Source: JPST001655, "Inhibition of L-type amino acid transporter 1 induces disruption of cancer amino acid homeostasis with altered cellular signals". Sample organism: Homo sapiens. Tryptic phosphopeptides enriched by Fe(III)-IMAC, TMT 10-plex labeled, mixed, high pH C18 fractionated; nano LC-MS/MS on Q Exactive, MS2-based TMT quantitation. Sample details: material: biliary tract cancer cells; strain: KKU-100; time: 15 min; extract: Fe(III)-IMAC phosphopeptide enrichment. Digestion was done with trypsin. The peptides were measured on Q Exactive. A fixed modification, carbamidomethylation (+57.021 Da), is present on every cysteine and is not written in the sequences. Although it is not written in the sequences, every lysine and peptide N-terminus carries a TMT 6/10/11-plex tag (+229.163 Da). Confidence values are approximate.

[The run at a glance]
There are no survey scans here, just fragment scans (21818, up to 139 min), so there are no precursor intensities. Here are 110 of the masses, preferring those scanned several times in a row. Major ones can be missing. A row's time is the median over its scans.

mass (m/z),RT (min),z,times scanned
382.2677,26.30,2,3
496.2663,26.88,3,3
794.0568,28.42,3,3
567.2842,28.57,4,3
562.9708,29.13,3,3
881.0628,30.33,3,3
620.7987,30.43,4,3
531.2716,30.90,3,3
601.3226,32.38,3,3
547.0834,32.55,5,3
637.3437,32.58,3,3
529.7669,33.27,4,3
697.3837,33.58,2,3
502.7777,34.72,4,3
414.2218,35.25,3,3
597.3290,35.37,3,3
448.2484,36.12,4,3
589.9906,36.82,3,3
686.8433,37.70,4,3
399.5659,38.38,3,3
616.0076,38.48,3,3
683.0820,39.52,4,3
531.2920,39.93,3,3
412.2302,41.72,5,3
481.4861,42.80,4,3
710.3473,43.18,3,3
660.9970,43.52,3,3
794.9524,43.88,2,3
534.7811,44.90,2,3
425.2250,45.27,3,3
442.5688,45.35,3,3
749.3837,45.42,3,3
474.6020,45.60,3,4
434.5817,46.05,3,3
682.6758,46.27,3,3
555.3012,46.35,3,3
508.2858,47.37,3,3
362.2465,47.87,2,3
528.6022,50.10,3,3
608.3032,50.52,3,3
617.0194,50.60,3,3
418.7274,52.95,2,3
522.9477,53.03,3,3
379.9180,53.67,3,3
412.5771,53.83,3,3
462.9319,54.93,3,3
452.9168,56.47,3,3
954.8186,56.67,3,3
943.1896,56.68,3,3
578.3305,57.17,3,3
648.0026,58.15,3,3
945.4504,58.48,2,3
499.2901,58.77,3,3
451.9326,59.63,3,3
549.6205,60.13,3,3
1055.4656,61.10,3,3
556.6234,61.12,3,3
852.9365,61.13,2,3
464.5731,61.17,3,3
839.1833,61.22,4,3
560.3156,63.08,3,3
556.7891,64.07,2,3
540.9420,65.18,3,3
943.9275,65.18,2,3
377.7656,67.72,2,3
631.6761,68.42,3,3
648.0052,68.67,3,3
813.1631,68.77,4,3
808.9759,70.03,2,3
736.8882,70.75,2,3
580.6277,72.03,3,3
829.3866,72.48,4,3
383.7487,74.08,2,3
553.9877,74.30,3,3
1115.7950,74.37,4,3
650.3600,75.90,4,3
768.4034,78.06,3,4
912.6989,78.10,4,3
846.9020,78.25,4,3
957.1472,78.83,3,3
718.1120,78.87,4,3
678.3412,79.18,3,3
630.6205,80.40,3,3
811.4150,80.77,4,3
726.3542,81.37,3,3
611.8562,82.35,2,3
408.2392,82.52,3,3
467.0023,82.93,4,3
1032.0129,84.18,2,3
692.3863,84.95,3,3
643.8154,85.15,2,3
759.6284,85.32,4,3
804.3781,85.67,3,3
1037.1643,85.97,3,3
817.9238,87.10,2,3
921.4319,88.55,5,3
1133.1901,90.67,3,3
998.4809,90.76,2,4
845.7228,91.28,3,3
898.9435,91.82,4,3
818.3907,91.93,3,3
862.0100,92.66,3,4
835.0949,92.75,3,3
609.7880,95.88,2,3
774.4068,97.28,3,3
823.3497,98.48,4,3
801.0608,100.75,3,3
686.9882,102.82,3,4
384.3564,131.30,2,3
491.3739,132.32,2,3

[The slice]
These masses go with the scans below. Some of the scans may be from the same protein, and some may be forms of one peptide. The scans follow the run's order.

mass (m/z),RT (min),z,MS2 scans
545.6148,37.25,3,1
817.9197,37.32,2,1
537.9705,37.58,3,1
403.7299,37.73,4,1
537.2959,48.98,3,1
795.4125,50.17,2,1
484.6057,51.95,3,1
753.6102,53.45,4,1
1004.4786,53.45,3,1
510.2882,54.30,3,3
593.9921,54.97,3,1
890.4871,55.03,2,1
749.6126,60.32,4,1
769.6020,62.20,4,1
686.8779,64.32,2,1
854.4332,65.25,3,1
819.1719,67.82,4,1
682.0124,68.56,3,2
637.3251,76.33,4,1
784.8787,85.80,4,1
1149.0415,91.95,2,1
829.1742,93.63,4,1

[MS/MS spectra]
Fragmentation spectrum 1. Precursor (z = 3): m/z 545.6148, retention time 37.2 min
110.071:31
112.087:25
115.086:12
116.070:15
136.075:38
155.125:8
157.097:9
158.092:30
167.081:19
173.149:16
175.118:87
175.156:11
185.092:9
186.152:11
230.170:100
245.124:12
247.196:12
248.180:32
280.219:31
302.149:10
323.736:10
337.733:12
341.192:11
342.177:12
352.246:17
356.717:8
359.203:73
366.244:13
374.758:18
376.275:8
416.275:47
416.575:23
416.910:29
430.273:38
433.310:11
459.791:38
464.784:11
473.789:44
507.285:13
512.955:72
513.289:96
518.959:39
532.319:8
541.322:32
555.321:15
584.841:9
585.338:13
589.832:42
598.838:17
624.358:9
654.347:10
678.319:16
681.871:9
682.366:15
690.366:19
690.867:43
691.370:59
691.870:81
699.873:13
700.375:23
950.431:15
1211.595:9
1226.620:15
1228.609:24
Candidate sequences: {"KSGQSYS(+79.97)PSR": 0.98}
Protein: ATPase WRNIP1 (WRNIP1, Q96S55)
Fragment annotation: 112.087 is imm R-NH3, 136.075 is imm Y, 158.092 is y1-NH3, 175.118 is y1, 230.170 is intact tag, 245.124 is y2-NH3, 337.733 is b2++, 341.192 is y3-H2O, 342.177 is y3-NH3, 359.203 is y3, 366.244 is b3++, 430.273 is b4++, 464.784 is b5-H2O++, 473.789 is b5++, 512.955 is precursor-H3PO4+++, 513.289 is precursor-H3PO4+++ isotope, 555.321 is b6++, 589.832 is b7-H3PO4++, 678.319 is y6-H3PO4, 681.871 is b9-H3PO4++, 950.431 is y9-H3PO4

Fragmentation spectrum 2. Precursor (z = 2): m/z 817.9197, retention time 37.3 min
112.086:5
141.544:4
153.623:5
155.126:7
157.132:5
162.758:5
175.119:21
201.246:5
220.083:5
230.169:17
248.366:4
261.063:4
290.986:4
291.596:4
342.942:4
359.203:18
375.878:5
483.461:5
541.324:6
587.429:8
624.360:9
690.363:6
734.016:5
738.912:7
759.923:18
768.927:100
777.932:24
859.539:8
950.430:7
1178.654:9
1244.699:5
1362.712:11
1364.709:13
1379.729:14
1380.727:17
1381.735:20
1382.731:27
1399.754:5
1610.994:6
Candidate sequences: {"KSGQSYS(+79.97)PSR": 0.75, "KSGQS(+79.97)YSPSR": 0.10}
Protein: ATPase WRNIP1 (WRNIP1, Q96S55)
Fragment annotation, assuming the first: 112.086 is imm R-NH3, 175.119 is y1, 230.169 is intact tag, 359.203 is y3, 587.429 is b1, 768.927 is precursor-H3PO4++, 859.539 is b4, 950.430 is y9-H3PO4, 1178.654 is b7-H3PO4

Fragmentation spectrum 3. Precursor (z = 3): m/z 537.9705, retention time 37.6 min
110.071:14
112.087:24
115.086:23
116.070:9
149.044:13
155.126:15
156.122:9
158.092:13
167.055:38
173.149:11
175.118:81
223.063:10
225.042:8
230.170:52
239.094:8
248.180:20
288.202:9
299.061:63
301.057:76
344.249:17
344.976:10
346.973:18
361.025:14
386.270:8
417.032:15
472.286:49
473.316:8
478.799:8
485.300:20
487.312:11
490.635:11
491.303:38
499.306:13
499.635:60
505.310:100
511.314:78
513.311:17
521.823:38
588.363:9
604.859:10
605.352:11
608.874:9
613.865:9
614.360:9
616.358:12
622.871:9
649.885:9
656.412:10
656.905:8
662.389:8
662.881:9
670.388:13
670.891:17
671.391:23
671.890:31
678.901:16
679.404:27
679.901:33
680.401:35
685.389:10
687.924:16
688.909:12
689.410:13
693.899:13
Candidate sequences: {"RTEKS(+79.97)PSLR": 0.99}
Protein: Lysine-rich nucleolar protein 1 (KNOP1, Q1ED39)
Fragment annotation: 112.087 is imm R-NH3, 158.092 is y1-NH3, 175.118 is y1, 230.170 is intact tag, 288.202 is y2, 386.270 is b1, 472.286 is y4, 478.799 is b4-NH3++, 505.310 is precursor-H3PO4+++, 521.823 is b5-H3PO4++, 588.363 is a3, 613.865 is b7-H3PO4++, 614.360 is b7-H3PO4++ isotope, 616.358 is b3

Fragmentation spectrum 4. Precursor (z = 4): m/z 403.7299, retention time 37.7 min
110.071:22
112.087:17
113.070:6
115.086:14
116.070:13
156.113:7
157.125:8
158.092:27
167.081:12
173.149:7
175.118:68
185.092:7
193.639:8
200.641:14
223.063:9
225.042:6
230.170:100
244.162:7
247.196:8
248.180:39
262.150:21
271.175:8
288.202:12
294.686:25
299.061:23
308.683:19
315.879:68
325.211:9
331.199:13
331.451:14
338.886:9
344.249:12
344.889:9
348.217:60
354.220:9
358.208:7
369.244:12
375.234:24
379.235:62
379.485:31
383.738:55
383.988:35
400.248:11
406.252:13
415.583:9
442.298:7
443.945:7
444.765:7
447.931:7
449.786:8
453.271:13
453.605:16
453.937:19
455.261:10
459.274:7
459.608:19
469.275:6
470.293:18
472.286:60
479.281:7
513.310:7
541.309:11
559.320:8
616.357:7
Same neutral mass as scan 3, at another charge and at about the same time. The peaks in common include scan 3's b3, y1, y2 and y4.
Candidate sequences: {"RTEKS(+79.97)PSLR": 0.99}
Protein: Lysine-rich nucleolar protein 1 (KNOP1, Q1ED39)
Fragment annotation: 112.087 is imm R-NH3, 158.092 is y1-NH3, 175.118 is y1, 193.639 is b1++, 230.170 is intact tag, 244.162 is b2++, 271.175 is y2-NH3, 288.202 is y2, 308.683 is b3++, 325.211 is b4+++, 358.208 is y3-NH3, 375.234 is y3, 379.235 is precursor-H3PO4++++, 379.485 is precursor-H3PO4++++ isotope, 449.786 is y6-H3PO4++, 455.261 is y4-NH3, 470.293 is b2-NH3, 472.286 is y4, 541.309 is y5-H3PO4, 616.357 is b3

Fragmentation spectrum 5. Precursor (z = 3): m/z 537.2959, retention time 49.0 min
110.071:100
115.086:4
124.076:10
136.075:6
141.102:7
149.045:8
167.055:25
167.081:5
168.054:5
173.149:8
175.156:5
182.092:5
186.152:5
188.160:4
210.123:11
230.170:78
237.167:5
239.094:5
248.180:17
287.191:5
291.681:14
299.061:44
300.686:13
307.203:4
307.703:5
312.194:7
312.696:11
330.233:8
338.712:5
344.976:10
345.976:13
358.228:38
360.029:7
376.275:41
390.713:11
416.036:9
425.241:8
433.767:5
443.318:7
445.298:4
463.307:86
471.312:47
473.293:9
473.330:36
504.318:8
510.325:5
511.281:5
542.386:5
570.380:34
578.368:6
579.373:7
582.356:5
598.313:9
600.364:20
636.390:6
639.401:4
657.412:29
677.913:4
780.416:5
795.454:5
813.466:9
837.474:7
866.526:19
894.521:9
Candidate sequences: {"QLVSSS(+79.97)VHSK": 0.55, "QLVSS(+79.97)SVHSK": 0.40}
Protein: Cdc42 effector protein 4 (CDC42EP4, Q9H3Q1)
Fragment annotation, assuming the first: 110.071 is imm H, 230.170 is intact tag, 291.681 is y3-H2O++, 300.686 is y3++, 330.233 is a1, 358.228 is b1, 376.275 is y1, 443.318 is a2, 445.298 is y2-H2O, 463.307 is y2, 471.312 is b2, 542.386 is a3, 570.380 is b3, 582.356 is y3-H2O, 600.364 is y3, 639.401 is b4-H2O, 657.412 is b4, 813.466 is b6-H3PO4

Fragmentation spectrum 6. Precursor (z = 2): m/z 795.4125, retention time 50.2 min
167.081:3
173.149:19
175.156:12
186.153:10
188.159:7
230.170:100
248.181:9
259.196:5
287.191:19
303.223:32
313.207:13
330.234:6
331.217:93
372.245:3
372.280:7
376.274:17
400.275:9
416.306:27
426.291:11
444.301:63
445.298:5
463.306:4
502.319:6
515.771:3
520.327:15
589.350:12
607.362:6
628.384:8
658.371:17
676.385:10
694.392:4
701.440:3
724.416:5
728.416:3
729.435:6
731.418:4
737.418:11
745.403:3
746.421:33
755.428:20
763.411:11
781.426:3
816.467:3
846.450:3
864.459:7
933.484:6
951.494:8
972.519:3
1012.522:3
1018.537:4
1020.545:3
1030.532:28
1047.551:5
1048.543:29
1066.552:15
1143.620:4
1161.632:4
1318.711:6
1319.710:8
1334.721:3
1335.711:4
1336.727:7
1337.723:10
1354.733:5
Candidate sequences: {"TLPSTSS(+79.97)SGSK": 0.45, "TLPSTSSS(+79.97)GSK": 0.25, "TLPSTS(+79.97)SSGSK": 0.20, "TLPSTSSSGS(+79.97)K": 0.05}
Protein: Nuclear factor 1 C-type (NFIC, P08651)
Fragment annotation, assuming the first: 230.170 is intact tag, 303.223 is a1, 331.217 is b1, 376.274 is y1, 416.306 is a2, 426.291 is b2-H2O, 444.301 is b2, 445.298 is y2-H2O, 463.306 is y2, 502.319 is y3-H2O, 520.327 is y3, 589.350 is y4-H2O, 607.362 is y4, 628.384 is b4, 676.385 is y5-H3PO4, 701.440 is a5, 729.435 is b5, 746.421 is precursor-H3PO4++, 763.411 is y6-H3PO4, 816.467 is b6, 864.459 is y7-H3PO4, 951.494 is y8-H3PO4, 972.519 is b8-H3PO4, 1048.543 is y9-H3PO4, 1161.632 is y10-H3PO4

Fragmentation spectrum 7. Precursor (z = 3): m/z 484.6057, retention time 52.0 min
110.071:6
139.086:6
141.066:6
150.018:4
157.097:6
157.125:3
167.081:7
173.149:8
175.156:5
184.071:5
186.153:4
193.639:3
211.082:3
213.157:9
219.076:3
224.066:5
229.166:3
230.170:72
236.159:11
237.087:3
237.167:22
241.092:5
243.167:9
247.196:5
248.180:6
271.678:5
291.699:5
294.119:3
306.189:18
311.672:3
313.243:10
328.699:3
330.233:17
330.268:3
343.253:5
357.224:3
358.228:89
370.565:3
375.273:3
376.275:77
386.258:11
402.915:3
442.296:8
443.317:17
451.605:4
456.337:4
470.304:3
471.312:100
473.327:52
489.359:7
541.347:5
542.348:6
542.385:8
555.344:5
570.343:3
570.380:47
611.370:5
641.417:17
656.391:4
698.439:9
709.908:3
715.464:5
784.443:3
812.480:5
Candidate sequences: {"QLVAGNS(+79.97)PK": 0.99}
Protein: Ribosomal RNA processing protein 36 homolog (RRP36, Q96EU6)
Fragment annotation: 230.170 is intact tag, 237.167 is y2++, 271.678 is y3-H3PO4++, 328.699 is y4-H3PO4++, 330.233 is a1, 358.228 is b1, 376.275 is y1, 443.317 is a2, 471.312 is b2, 473.327 is y2, 542.348 is y3-H3PO4, 542.385 is a3, 570.380 is b3, 641.417 is b4, 656.391 is y4-H3PO4, 698.439 is b5, 784.443 is y6-H3PO4, 812.480 is b6

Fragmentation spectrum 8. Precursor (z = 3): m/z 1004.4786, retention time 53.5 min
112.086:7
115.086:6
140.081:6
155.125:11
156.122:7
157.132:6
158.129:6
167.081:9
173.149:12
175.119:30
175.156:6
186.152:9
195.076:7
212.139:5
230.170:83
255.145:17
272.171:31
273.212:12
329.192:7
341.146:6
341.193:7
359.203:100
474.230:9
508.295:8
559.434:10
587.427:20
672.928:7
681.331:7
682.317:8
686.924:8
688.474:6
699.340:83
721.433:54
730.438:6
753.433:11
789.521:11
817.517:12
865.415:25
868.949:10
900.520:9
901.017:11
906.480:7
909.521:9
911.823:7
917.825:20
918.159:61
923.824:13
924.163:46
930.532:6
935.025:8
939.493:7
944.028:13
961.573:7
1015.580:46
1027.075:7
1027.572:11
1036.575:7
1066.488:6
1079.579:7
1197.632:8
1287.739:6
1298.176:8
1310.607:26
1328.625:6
Candidate sequences: {"KTEM(+15.99)DKS(+79.97)PFNSPS(+79.97)PQDSPR": 0.95}
Protein: Nuclear factor 1 C-type (NFIC, P08651)
Fragment annotation: 112.086 is imm R-NH3, 175.119 is y1, 230.170 is intact tag, 255.145 is y2-NH3, 272.171 is y2, 341.146 is int. PQD, 341.193 is y3-H2O, 359.203 is y3, 474.230 is y4, 559.434 is a1, 587.427 is b1, 681.331 is y6-H2O, 682.317 is y6-NH3, 688.474 is b2, 699.340 is y6, 753.433 is b7-H3PO4++, 789.521 is a3, 817.517 is b3, 865.415 is y8-H3PO4, 1015.580 is b5-CH4SO, 1066.488 is y10-H3PO4, 1079.579 is b5, 1310.607 is y12-H3PO4

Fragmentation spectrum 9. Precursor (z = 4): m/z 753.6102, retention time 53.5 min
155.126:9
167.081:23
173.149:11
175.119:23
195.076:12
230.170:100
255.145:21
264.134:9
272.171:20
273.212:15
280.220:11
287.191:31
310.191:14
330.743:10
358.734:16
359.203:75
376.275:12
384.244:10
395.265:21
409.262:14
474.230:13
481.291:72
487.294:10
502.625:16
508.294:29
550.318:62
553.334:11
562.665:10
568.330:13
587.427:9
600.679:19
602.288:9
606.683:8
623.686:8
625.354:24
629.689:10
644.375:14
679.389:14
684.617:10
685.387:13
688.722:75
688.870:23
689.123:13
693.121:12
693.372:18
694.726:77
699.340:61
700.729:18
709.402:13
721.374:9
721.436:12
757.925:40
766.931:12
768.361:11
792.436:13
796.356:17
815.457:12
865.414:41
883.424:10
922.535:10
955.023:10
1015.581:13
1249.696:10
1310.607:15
Same neutral mass as scan 8, at another charge and at about the same time. Recurring here: scan 8's b1, y1, y2, y3, y4 and y6.
Candidate sequences: {"KTEM(+15.99)DKS(+79.97)PFNSPS(+79.97)PQDSPR": 0.50, "KTEM(+15.99)DKS(+79.97)PFNS(+79.97)PSPQDSPR": 0.35, "KTEM(+15.99)DKSPFNS(+79.97)PS(+79.97)PQDSPR": 0.05}
Protein: Nuclear factor 1 C-type (NFIC, P08651)
Fragment annotation, assuming the first: 175.119 is y1, 230.170 is intact tag, 255.145 is y2-NH3, 272.171 is y2, 359.203 is y3, 409.262 is b3++, 474.230 is y4, 587.427 is b1, 602.288 is y5, 699.340 is y6, 768.361 is y7-H3PO4, 865.414 is y8-H3PO4, 1015.581 is b5-CH4SO, 1310.607 is y12-H3PO4

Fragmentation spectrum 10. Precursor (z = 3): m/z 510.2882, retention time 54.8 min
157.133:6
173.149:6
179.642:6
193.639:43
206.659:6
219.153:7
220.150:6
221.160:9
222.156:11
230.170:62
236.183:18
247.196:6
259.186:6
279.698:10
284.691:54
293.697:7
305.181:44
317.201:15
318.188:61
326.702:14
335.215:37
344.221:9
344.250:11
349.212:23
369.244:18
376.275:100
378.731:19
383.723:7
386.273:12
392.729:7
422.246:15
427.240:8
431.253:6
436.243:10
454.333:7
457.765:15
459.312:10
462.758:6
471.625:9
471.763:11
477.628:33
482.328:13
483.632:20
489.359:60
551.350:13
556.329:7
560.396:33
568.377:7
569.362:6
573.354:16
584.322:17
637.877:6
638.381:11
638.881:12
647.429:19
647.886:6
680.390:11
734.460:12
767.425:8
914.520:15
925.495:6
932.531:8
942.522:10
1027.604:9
Candidate sequences: {"RLS(+79.97)ESSALK": 0.98}
Protein: ATPase WRNIP1 (WRNIP1, Q96S55)
Fragment annotation: 193.639 is b1++, 230.170 is intact tag, 284.691 is b3-H3PO4++, 349.212 is b4-H3PO4++, 376.275 is y1, 386.273 is b1, 392.729 is b5-H3PO4++, 436.243 is b6-H3PO4++, 471.763 is b7-H3PO4++, 477.628 is precursor-H3PO4+++, 482.328 is b2-NH3, 489.359 is y2, 560.396 is y3, 568.377 is b3-H3PO4, 647.429 is y4, 734.460 is y5, 932.531 is y7-H3PO4, 942.522 is b7-H3PO4

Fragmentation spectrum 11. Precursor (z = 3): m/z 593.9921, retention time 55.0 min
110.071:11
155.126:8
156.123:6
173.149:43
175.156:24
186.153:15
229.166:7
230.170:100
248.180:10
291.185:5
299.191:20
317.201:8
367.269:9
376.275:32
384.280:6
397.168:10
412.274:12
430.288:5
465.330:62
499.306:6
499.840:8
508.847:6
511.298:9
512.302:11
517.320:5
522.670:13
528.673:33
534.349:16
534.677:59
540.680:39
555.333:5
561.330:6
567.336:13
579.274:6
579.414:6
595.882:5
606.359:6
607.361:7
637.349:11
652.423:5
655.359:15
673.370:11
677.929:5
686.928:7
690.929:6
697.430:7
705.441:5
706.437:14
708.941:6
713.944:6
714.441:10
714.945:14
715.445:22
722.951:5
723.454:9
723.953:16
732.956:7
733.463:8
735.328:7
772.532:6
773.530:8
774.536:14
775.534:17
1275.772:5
Candidate sequences: {"SLSS(+79.97)S(+79.97)PVKK": 0.60, "SLS(+79.97)SS(+79.97)PVKK": 0.20, "S(+79.97)LSSS(+79.97)PVKK": 0.15}
Protein: Cdc42 effector protein 4 (CDC42EP4, Q9H3Q1)
Fragment annotation, assuming the first: 230.170 is intact tag, 317.201 is b1, 367.269 is y2++, 376.275 is y1, 412.274 is b2-H2O, 430.288 is b2, 465.330 is y4++, 499.306 is b3-H2O, 499.840 is y5-H3PO4++, 517.320 is b3, 561.330 is precursor-H3PO4+++

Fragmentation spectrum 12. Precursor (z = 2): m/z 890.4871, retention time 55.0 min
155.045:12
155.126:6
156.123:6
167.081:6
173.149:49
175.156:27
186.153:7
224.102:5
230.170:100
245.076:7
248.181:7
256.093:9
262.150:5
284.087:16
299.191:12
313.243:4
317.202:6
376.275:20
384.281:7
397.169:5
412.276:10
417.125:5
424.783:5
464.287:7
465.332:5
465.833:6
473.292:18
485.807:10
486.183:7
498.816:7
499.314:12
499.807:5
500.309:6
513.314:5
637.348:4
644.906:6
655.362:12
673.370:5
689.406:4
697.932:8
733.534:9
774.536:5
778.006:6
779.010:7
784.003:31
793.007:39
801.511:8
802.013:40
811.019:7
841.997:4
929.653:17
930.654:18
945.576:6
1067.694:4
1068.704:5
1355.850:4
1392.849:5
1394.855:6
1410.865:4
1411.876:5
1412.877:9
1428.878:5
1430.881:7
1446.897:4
Candidate sequences: {"S(+79.97)LSSS(+79.97)PVKK": 0.60, "S(+79.97)LSS(+79.97)SPVKK": 0.15, "SLS(+79.97)SS(+79.97)PVKK": 0.05, "anything else": 0.20}
Protein: Cdc42 effector protein 4 (CDC42EP4, Q9H3Q1)
Fragment annotation, assuming the first: 230.170 is intact tag, 376.275 is y1, 397.169 is b1, 412.276 is b2-H3PO4, 465.332 is y4++, 465.833 is y4++ isotope, 499.314 is b3-H3PO4, 733.534 is y2, 929.653 is y4, 930.654 is y4 isotope

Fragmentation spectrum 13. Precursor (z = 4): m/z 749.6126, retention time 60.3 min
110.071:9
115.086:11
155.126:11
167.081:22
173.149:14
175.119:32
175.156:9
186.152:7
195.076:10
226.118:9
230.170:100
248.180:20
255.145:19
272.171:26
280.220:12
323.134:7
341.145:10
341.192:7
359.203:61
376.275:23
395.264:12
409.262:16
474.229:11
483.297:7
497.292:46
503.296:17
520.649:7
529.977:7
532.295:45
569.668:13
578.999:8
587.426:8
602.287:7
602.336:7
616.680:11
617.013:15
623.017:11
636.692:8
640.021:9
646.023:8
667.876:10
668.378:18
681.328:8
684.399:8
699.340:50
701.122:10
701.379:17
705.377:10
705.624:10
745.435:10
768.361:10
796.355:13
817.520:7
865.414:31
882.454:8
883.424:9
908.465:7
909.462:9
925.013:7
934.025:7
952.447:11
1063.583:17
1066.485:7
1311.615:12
Relative to scan 8, this peptide measures about 15.99 Da lighter. Recurring here: that scan's b1, b3, y1, y2, y3, y4 and y6. Shifted by that mass: that scan's b5 to 1063.583.
Candidate sequences: {"KTEMDKS(+79.97)PFNSPS(+79.97)PQDSPR": 0.60, "KTEMDKS(+79.97)PFNS(+79.97)PSPQDSPR": 0.35}
Protein: Nuclear factor 1 C-type (NFIC, P08651)
Fragment annotation, assuming the first: 175.119 is y1, 230.170 is intact tag, 255.145 is y2-NH3, 272.171 is y2, 341.145 is int. PQD, 341.192 is y3-H2O, 359.203 is y3, 409.262 is b3++, 474.229 is y4, 532.295 is b5++, 587.426 is b1, 602.287 is y5, 681.328 is y6-H2O, 699.340 is y6, 745.435 is b7-H3PO4++, 768.361 is y7-H3PO4, 817.520 is b3, 865.414 is y8-H3PO4, 952.447 is y9-H3PO4, 1063.583 is b5, 1066.485 is y10-H3PO4

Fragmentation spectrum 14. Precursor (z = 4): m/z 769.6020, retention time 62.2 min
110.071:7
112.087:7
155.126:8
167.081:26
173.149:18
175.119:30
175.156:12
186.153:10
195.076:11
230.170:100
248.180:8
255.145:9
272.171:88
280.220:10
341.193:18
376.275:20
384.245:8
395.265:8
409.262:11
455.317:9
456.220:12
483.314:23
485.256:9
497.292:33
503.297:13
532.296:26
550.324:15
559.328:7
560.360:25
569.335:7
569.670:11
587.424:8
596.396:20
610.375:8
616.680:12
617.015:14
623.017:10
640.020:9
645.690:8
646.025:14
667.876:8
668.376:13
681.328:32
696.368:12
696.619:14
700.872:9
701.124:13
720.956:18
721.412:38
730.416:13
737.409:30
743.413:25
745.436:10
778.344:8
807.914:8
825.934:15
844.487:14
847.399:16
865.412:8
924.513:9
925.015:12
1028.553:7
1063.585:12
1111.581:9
Relative to scan 8, the neutral mass is about 63.96 Da heavier. Shared peaks include that scan's b1, y1 and y2.
Candidate sequences: {"KTEMDKS(+79.97)PFNS(+79.97)PSPQDS(+79.97)PR": 0.90}
Protein: Nuclear factor 1 C-type (NFIC, P08651)
Fragment annotation: 112.087 is imm R-NH3, 175.119 is y1, 230.170 is intact tag, 255.145 is y2-NH3, 272.171 is y2, 341.193 is y3-H3PO4, 409.262 is b3++, 456.220 is y4-H3PO4, 532.296 is b5++, 587.424 is b1, 681.328 is y6-H3PO4, 745.436 is b7-H3PO4++, 865.412 is y8-H3PO4, 924.513 is b10-H3PO4++, 925.015 is b10-H3PO4++ isotope, 1063.585 is b5

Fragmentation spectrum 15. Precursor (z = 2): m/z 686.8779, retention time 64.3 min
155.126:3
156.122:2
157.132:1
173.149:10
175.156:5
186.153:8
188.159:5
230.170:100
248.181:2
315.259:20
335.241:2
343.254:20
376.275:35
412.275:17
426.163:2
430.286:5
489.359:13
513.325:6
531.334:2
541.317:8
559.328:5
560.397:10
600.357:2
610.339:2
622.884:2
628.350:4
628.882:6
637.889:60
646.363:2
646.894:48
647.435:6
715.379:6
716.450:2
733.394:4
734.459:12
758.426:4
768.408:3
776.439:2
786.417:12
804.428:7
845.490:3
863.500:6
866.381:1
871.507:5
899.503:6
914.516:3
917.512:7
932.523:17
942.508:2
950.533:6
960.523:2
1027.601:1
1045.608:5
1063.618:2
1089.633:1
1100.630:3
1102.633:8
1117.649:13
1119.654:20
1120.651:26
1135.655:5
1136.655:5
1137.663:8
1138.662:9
Against scan 10, this peptide measures about 156.10 Da lighter. The peaks in common include that scan's y1, y2, y3 and y5.
Candidate sequences: {"LS(+79.97)ESSALK": 0.90, "LSES(+79.97)SALK": 0.05}
Protein: ATPase WRNIP1 (WRNIP1, Q96S55)
Fragment annotation, assuming the first: 230.170 is intact tag, 315.259 is a1, 343.254 is b1, 376.275 is y1, 412.275 is b2-H3PO4, 489.359 is y2, 541.317 is b3-H3PO4, 560.397 is y3, 628.350 is b4-H3PO4, 637.889 is precursor-H3PO4++, 715.379 is b5-H3PO4, 716.450 is y5-H2O, 734.459 is y5, 786.417 is b6-H3PO4, 845.490 is y6-H2O, 863.500 is y6, 866.381 is b6-H2O, 899.503 is b7-H3PO4, 932.523 is y7-H3PO4

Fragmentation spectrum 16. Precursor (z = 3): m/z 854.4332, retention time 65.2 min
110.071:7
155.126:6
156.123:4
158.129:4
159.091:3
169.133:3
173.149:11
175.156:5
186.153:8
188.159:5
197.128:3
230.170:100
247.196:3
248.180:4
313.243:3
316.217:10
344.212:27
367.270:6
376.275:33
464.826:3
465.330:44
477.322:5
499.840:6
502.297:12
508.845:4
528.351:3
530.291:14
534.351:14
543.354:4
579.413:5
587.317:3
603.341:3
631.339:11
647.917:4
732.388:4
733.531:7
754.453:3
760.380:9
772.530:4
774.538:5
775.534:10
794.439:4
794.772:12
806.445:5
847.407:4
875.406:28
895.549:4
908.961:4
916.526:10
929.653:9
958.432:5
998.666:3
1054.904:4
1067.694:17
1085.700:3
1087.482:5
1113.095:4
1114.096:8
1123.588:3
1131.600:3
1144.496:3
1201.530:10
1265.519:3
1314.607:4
Candidate sequences: {"NWTEDM(+15.99)EGGISS(+79.97)PVKK": 0.95, "NWTEDM(+15.99)EGGIS(+79.97)SPVKK": 0.05}
Protein: Nuclear factor 1 C-type (NFIC, P08651)
Fragment annotation, assuming the first: 159.091 is imm W, 169.133 is int. PV-CO, 197.128 is int. PV, 230.170 is intact tag, 316.217 is a1, 344.212 is b1, 367.270 is y2++, 376.275 is y1, 465.330 is y4++, 499.840 is y5-H3PO4++, 502.297 is a2, 530.291 is b2, 543.354 is y6-H3PO4++, 603.341 is a3, 631.339 is b3, 732.388 is a4, 733.531 is y2, 760.380 is b4, 847.407 is a5, 875.406 is b5, 929.653 is y4, 998.666 is y5-H3PO4, 1085.700 is y6-H3PO4, 1087.482 is b7-CH4SO, 1201.530 is b9-CH4SO, 1265.519 is b9, 1314.607 is b10-CH4SO

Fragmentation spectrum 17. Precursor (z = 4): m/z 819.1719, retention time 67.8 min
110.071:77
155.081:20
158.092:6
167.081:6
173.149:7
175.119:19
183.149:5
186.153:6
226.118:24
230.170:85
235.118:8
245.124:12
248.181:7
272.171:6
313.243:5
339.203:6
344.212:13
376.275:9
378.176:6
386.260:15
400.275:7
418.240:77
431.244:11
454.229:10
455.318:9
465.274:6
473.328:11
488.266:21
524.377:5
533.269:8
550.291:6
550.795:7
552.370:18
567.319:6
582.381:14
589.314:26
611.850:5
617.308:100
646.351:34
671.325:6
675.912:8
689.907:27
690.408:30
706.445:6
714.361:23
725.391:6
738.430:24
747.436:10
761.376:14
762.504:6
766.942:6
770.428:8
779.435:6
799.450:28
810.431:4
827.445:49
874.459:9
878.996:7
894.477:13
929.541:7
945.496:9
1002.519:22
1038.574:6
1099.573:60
Candidate sequences: {"NSGEPLPPKPGPGS(+79.97)PSHPGALDLDGVSR": 0.60, "NSGEPLPPKPGPGSPS(+79.97)HPGALDLDGVSR": 0.40}
Protein: SH3 and PX domain-containing protein 2B (SH3PXD2B, A1X283)
Fragment annotation, assuming the first: 110.071 is imm H, 155.081 is int. PG, 158.092 is y1-NH3, 175.119 is y1, 226.118 is int. PGA, 230.170 is intact tag, 235.118 is int. HP, 245.124 is y2-NH3, 339.203 is int. PGAL, 344.212 is b1, 418.240 is y4, 431.244 is b2, 454.229 is int. PGALD, 455.318 is int. PK, 488.266 is b3, 533.269 is y5, 550.291 is y11++, 550.795 is y11++ isotope, 552.370 is int. PPK, 589.314 is a4, 617.308 is b4, 646.351 is y6, 689.907 is b9++, 690.408 is b9++ isotope, 706.445 is int. PPKPG, 714.361 is b5, 738.430 is b10++, 761.376 is y7, 762.504 is int. PLPPK, 766.942 is b11++, 799.450 is a6, 827.445 is b6, 874.459 is y8, 945.496 is y9, 1002.519 is y10, 1099.573 is y11

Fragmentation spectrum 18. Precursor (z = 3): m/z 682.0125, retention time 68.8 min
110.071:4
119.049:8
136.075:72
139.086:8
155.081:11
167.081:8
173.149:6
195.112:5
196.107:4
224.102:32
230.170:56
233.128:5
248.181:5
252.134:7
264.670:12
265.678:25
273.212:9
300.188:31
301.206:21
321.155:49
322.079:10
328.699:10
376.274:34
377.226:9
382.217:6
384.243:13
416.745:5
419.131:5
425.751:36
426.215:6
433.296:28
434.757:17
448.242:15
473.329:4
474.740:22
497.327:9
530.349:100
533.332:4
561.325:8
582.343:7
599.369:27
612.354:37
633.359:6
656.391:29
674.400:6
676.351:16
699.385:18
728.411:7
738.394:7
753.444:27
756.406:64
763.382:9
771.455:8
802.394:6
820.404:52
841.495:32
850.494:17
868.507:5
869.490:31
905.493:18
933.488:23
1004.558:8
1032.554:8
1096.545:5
Candidate sequences: {"AM(+15.99)LDSGIYPPGS(+79.97)PGK": 0.99}
Protein: SNARE-associated protein Snapin (SNAPIN, O95295)
Fragment annotation: 136.075 is imm Y, 155.081 is int. PG, 195.112 is int. PP, 230.170 is intact tag, 252.134 is int. PPG, 265.678 is y3++, 273.212 is a1, 300.188 is y4-H3PO4++, 301.206 is b1, 322.079 is int. PGS(+79.97), 328.699 is y5-H3PO4++, 376.274 is y1, 377.226 is y6-H3PO4++, 384.243 is b2-CH4SO, 419.131 is int. PPGS(+79.97), 425.751 is y7-H3PO4++, 426.215 is y6++, 433.296 is y2, 448.242 is b2, 474.740 is y7++, 497.327 is b3-CH4SO, 530.349 is y3, 533.332 is a3, 561.325 is b3, 599.369 is y4-H3PO4, 612.354 is b4-CH4SO, 656.391 is y5-H3PO4, 676.351 is b4, 699.385 is b5-CH4SO, 753.444 is y6-H3PO4, 756.406 is b6-CH4SO, 763.382 is b5, 802.394 is b6-H2O, 820.404 is b6, 850.494 is y7-H3PO4, 869.490 is b7-CH4SO, 905.493 is a7, 933.488 is b7, 1032.554 is b8-CH4SO, 1096.545 is b8

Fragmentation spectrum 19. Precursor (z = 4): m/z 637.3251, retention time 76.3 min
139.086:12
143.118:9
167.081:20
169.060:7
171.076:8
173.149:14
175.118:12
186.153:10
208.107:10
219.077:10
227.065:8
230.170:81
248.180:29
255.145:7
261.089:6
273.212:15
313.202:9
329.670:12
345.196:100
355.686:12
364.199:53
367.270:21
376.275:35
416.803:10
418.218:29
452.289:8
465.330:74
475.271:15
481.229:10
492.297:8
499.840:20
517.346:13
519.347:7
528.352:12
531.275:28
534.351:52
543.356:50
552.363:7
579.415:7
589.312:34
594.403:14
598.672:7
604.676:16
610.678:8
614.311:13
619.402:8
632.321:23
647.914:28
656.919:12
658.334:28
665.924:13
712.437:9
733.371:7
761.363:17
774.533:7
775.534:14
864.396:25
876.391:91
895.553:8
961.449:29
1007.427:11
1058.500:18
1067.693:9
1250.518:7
Against scan 16, the neutral mass is about 15.01 Da lighter. The peaks in common include that scan's y1, y2++ and y4++.
Candidate sequences: {"N(+0.98)WT(+79.97)EDMEGGISSPVKK": 0.65, "anything else": 0.35}
Protein: Nuclear factor 1 C-type (NFIC, P08651), if the peptide is right
Fragment annotation: 230.170 is intact tag, 345.196 is b1, 367.270 is y2++, 376.275 is y1, 416.803 is y3++, 465.330 is y4++, 499.840 is y5-H2O++, 531.275 is b2, 543.356 is y6-H2O++, 552.363 is y6++, 614.311 is b3-H3PO4, 656.919 is y9-H2O++, 665.924 is y9++

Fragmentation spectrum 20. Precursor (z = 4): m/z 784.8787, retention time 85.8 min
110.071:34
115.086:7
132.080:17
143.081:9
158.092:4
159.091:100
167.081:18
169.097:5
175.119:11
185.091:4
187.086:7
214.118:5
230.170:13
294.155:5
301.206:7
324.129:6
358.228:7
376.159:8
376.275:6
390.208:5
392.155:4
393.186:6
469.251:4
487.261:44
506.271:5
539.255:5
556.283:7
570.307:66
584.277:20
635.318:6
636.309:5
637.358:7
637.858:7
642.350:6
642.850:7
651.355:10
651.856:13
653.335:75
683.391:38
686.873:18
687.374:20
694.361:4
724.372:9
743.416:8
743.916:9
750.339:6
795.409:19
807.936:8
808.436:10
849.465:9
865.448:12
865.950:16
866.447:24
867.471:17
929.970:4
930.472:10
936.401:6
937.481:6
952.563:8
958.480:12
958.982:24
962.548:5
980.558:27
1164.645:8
Candidate sequences: {"AGPDLPSLPSHALEDEGWAAAAPS(+79.97)PGSAR": 0.99}
Protein: Cdc42 effector protein 4 (CDC42EP4, Q9H3Q1)
Fragment annotation: 110.071 is imm H, 115.086 is int. AA-CO, 143.081 is int. AA, 158.092 is y1-NH3, 159.091 is imm W, 167.081 is int. PS-H2O, 169.097 is int. AP, 175.119 is y1, 185.091 is int. PS, 214.118 is int. AAA, 230.170 is intact tag, 301.206 is b1, 358.228 is b2, 376.159 is y7++, 390.208 is y4, 393.186 is int. PSHA, 469.251 is y5-H2O, 487.261 is y5, 506.271 is int. PSHAL, 556.283 is y6-H3PO4, 570.307 is b4, 642.350 is b11-H2O++, 642.850 is b11-H2O++ isotope, 651.355 is b11++, 651.856 is b11++ isotope, 653.335 is y7-H3PO4, 683.391 is b5, 686.873 is b12++, 687.374 is b12++ isotope, 724.372 is y8-H3PO4, 743.416 is b13++, 743.916 is b13++ isotope, 795.409 is y9-H3PO4, 807.936 is b14++, 808.436 is b14++ isotope, 849.465 is b7-H2O, 865.448 is b15++, 865.950 is b15++ isotope, 866.447 is y10-H3PO4, 867.471 is b7, 929.970 is b16++, 937.481 is y11-H3PO4, 952.563 is a8, 958.480 is b17++, 958.982 is b17++ isotope, 962.548 is b8-H2O, 980.558 is b8, 1164.645 is b10

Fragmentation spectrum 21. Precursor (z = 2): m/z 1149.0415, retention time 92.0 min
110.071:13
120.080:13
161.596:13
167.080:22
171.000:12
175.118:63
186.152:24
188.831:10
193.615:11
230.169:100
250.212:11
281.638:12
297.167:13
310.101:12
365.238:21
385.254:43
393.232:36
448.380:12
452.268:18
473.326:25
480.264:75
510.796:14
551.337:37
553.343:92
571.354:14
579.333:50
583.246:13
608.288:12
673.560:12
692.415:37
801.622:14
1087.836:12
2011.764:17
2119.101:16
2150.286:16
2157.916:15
Candidate sequences: {"YSVLNNDDYFADVS(+79.97)PLR": 0.65, "YSVLNNDDY(+79.97)FADVSPLR": 0.25}
Protein: Lysine-rich nucleolar protein 1 (KNOP1, Q1ED39)
Fragment annotation, assuming the first: 120.080 is imm F, 175.118 is y1, 230.169 is intact tag, 365.238 is a1, 385.254 is y3, 393.232 is b1, 452.268 is a2, 480.264 is b2, 551.337 is a3, 553.343 is y5-H3PO4, 579.333 is b3, 692.415 is b4

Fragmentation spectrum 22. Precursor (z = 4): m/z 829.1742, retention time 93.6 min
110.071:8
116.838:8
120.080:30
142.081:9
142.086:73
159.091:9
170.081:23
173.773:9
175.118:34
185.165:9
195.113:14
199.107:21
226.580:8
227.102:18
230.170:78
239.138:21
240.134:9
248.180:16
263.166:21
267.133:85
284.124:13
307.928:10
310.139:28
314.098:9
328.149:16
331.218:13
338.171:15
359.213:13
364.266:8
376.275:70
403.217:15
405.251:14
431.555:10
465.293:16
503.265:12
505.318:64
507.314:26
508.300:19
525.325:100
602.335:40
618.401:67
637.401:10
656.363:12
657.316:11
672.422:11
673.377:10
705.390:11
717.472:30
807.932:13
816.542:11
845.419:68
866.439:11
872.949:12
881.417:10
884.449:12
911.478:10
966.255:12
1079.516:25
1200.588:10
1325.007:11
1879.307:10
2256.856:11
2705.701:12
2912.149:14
Candidate sequences: {"ESGVAGDPWKEET(+79.97)DTDLEVVLEK": 0.55, "ESGVAGDPWKEETDT(+79.97)DLEVVLEK": 0.45}
Protein: Lysine-rich nucleolar protein 1 (KNOP1, Q1ED39)
Fragment annotation, assuming the first: 159.091 is imm W, 230.170 is intact tag, 331.218 is a1, 359.213 is b1, 376.275 is y1, 503.265 is b3, 505.318 is y2, 602.335 is b4, 618.401 is y3, 673.377 is b5, 717.472 is y4, 807.932 is b11++, 816.542 is y5, 845.419 is b7, 1079.516 is b16-H3PO4++, 1200.588 is b18-H3PO4++

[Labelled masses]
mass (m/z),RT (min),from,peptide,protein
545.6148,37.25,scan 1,KSGQSYS(+79.97)PSR,WRNIP1
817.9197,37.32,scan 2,KSGQSYS(+79.97)PSR (site uncertain),WRNIP1
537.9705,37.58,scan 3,RTEKS(+79.97)PSLR,KNOP1
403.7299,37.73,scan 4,RTEKS(+79.97)PSLR,KNOP1
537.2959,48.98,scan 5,QLVSSS(+79.97)VHSK (site uncertain),CDC42EP4
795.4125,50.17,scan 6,TLPSTSS(+79.97)SGSK (site uncertain),NFIC
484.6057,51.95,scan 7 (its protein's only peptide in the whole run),QLVAGNS(+79.97)PK,RRP36 (rests on one peptide)
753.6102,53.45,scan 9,KTEM(+15.99)DKS(+79.97)PFNSPS(+79.97)PQDSPR (site uncertain),NFIC
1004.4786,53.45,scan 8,KTEM(+15.99)DKS(+79.97)PFNSPS(+79.97)PQDSPR,NFIC
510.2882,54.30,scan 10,RLS(+79.97)ESSALK,WRNIP1
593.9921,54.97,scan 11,SLSS(+79.97)S(+79.97)PVKK (site uncertain),CDC42EP4
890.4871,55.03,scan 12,S(+79.97)LSSS(+79.97)PVKK (site uncertain),CDC42EP4
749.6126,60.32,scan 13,KTEMDKS(+79.97)PFNSPS(+79.97)PQDSPR (site uncertain),NFIC
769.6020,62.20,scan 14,KTEMDKS(+79.97)PFNS(+79.97)PSPQDS(+79.97)PR,NFIC
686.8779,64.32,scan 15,LS(+79.97)ESSALK (site uncertain),WRNIP1
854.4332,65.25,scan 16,NWTEDM(+15.99)EGGISS(+79.97)PVKK (site uncertain),NFIC
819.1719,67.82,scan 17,NSGEPLPPKPGPGS(+79.97)PSHPGALDLDGVSR (site uncertain),SH3PXD2B
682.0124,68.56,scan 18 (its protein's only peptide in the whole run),AM(+15.99)LDSGIYPPGS(+79.97)PGK,SNAPIN (rests on one peptide)
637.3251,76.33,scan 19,N(+0.98)WT(+79.97)EDMEGGISSPVKK (uncertain),"NFIC, if the peptide is right"
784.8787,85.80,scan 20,AGPDLPSLPSHALEDEGWAAAAPS(+79.97)PGSAR,CDC42EP4
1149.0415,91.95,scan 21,YSVLNNDDYFADVS(+79.97)PLR (site uncertain),KNOP1
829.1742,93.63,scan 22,ESGVAGDPWKEET(+79.97)DTDLEVVLEK (site uncertain),KNOP1

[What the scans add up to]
- Scans 1, 2, 10 and 15: 3 peptides of ATPase WRNIP1 (WRNIP1, Q96S55). These scans cover residues 73-81 and 464-473 of its 665 residues.
- Scans 3, 4, 21 and 22: 3 peptides of Lysine-rich nucleolar protein 1 (KNOP1, Q1ED39). These scans cover residues 29-45, 92-100 and 296-318 of its 458 residues.
- Scans 5, 11, 12 and 20: 3 peptides of Cdc42 effector protein 4 (CDC42EP4, Q9H3Q1). These scans cover residues 6-15, 138-146 and 269-297 of its 356 residues.
- Scans 6, 8, 9, 13, 14 and 16: 3 peptides of Nuclear factor 1 C-type (NFIC, P08651). These scans cover residues 270-280 and 312-345 of its 508 residues. Scan 19 may belong here too.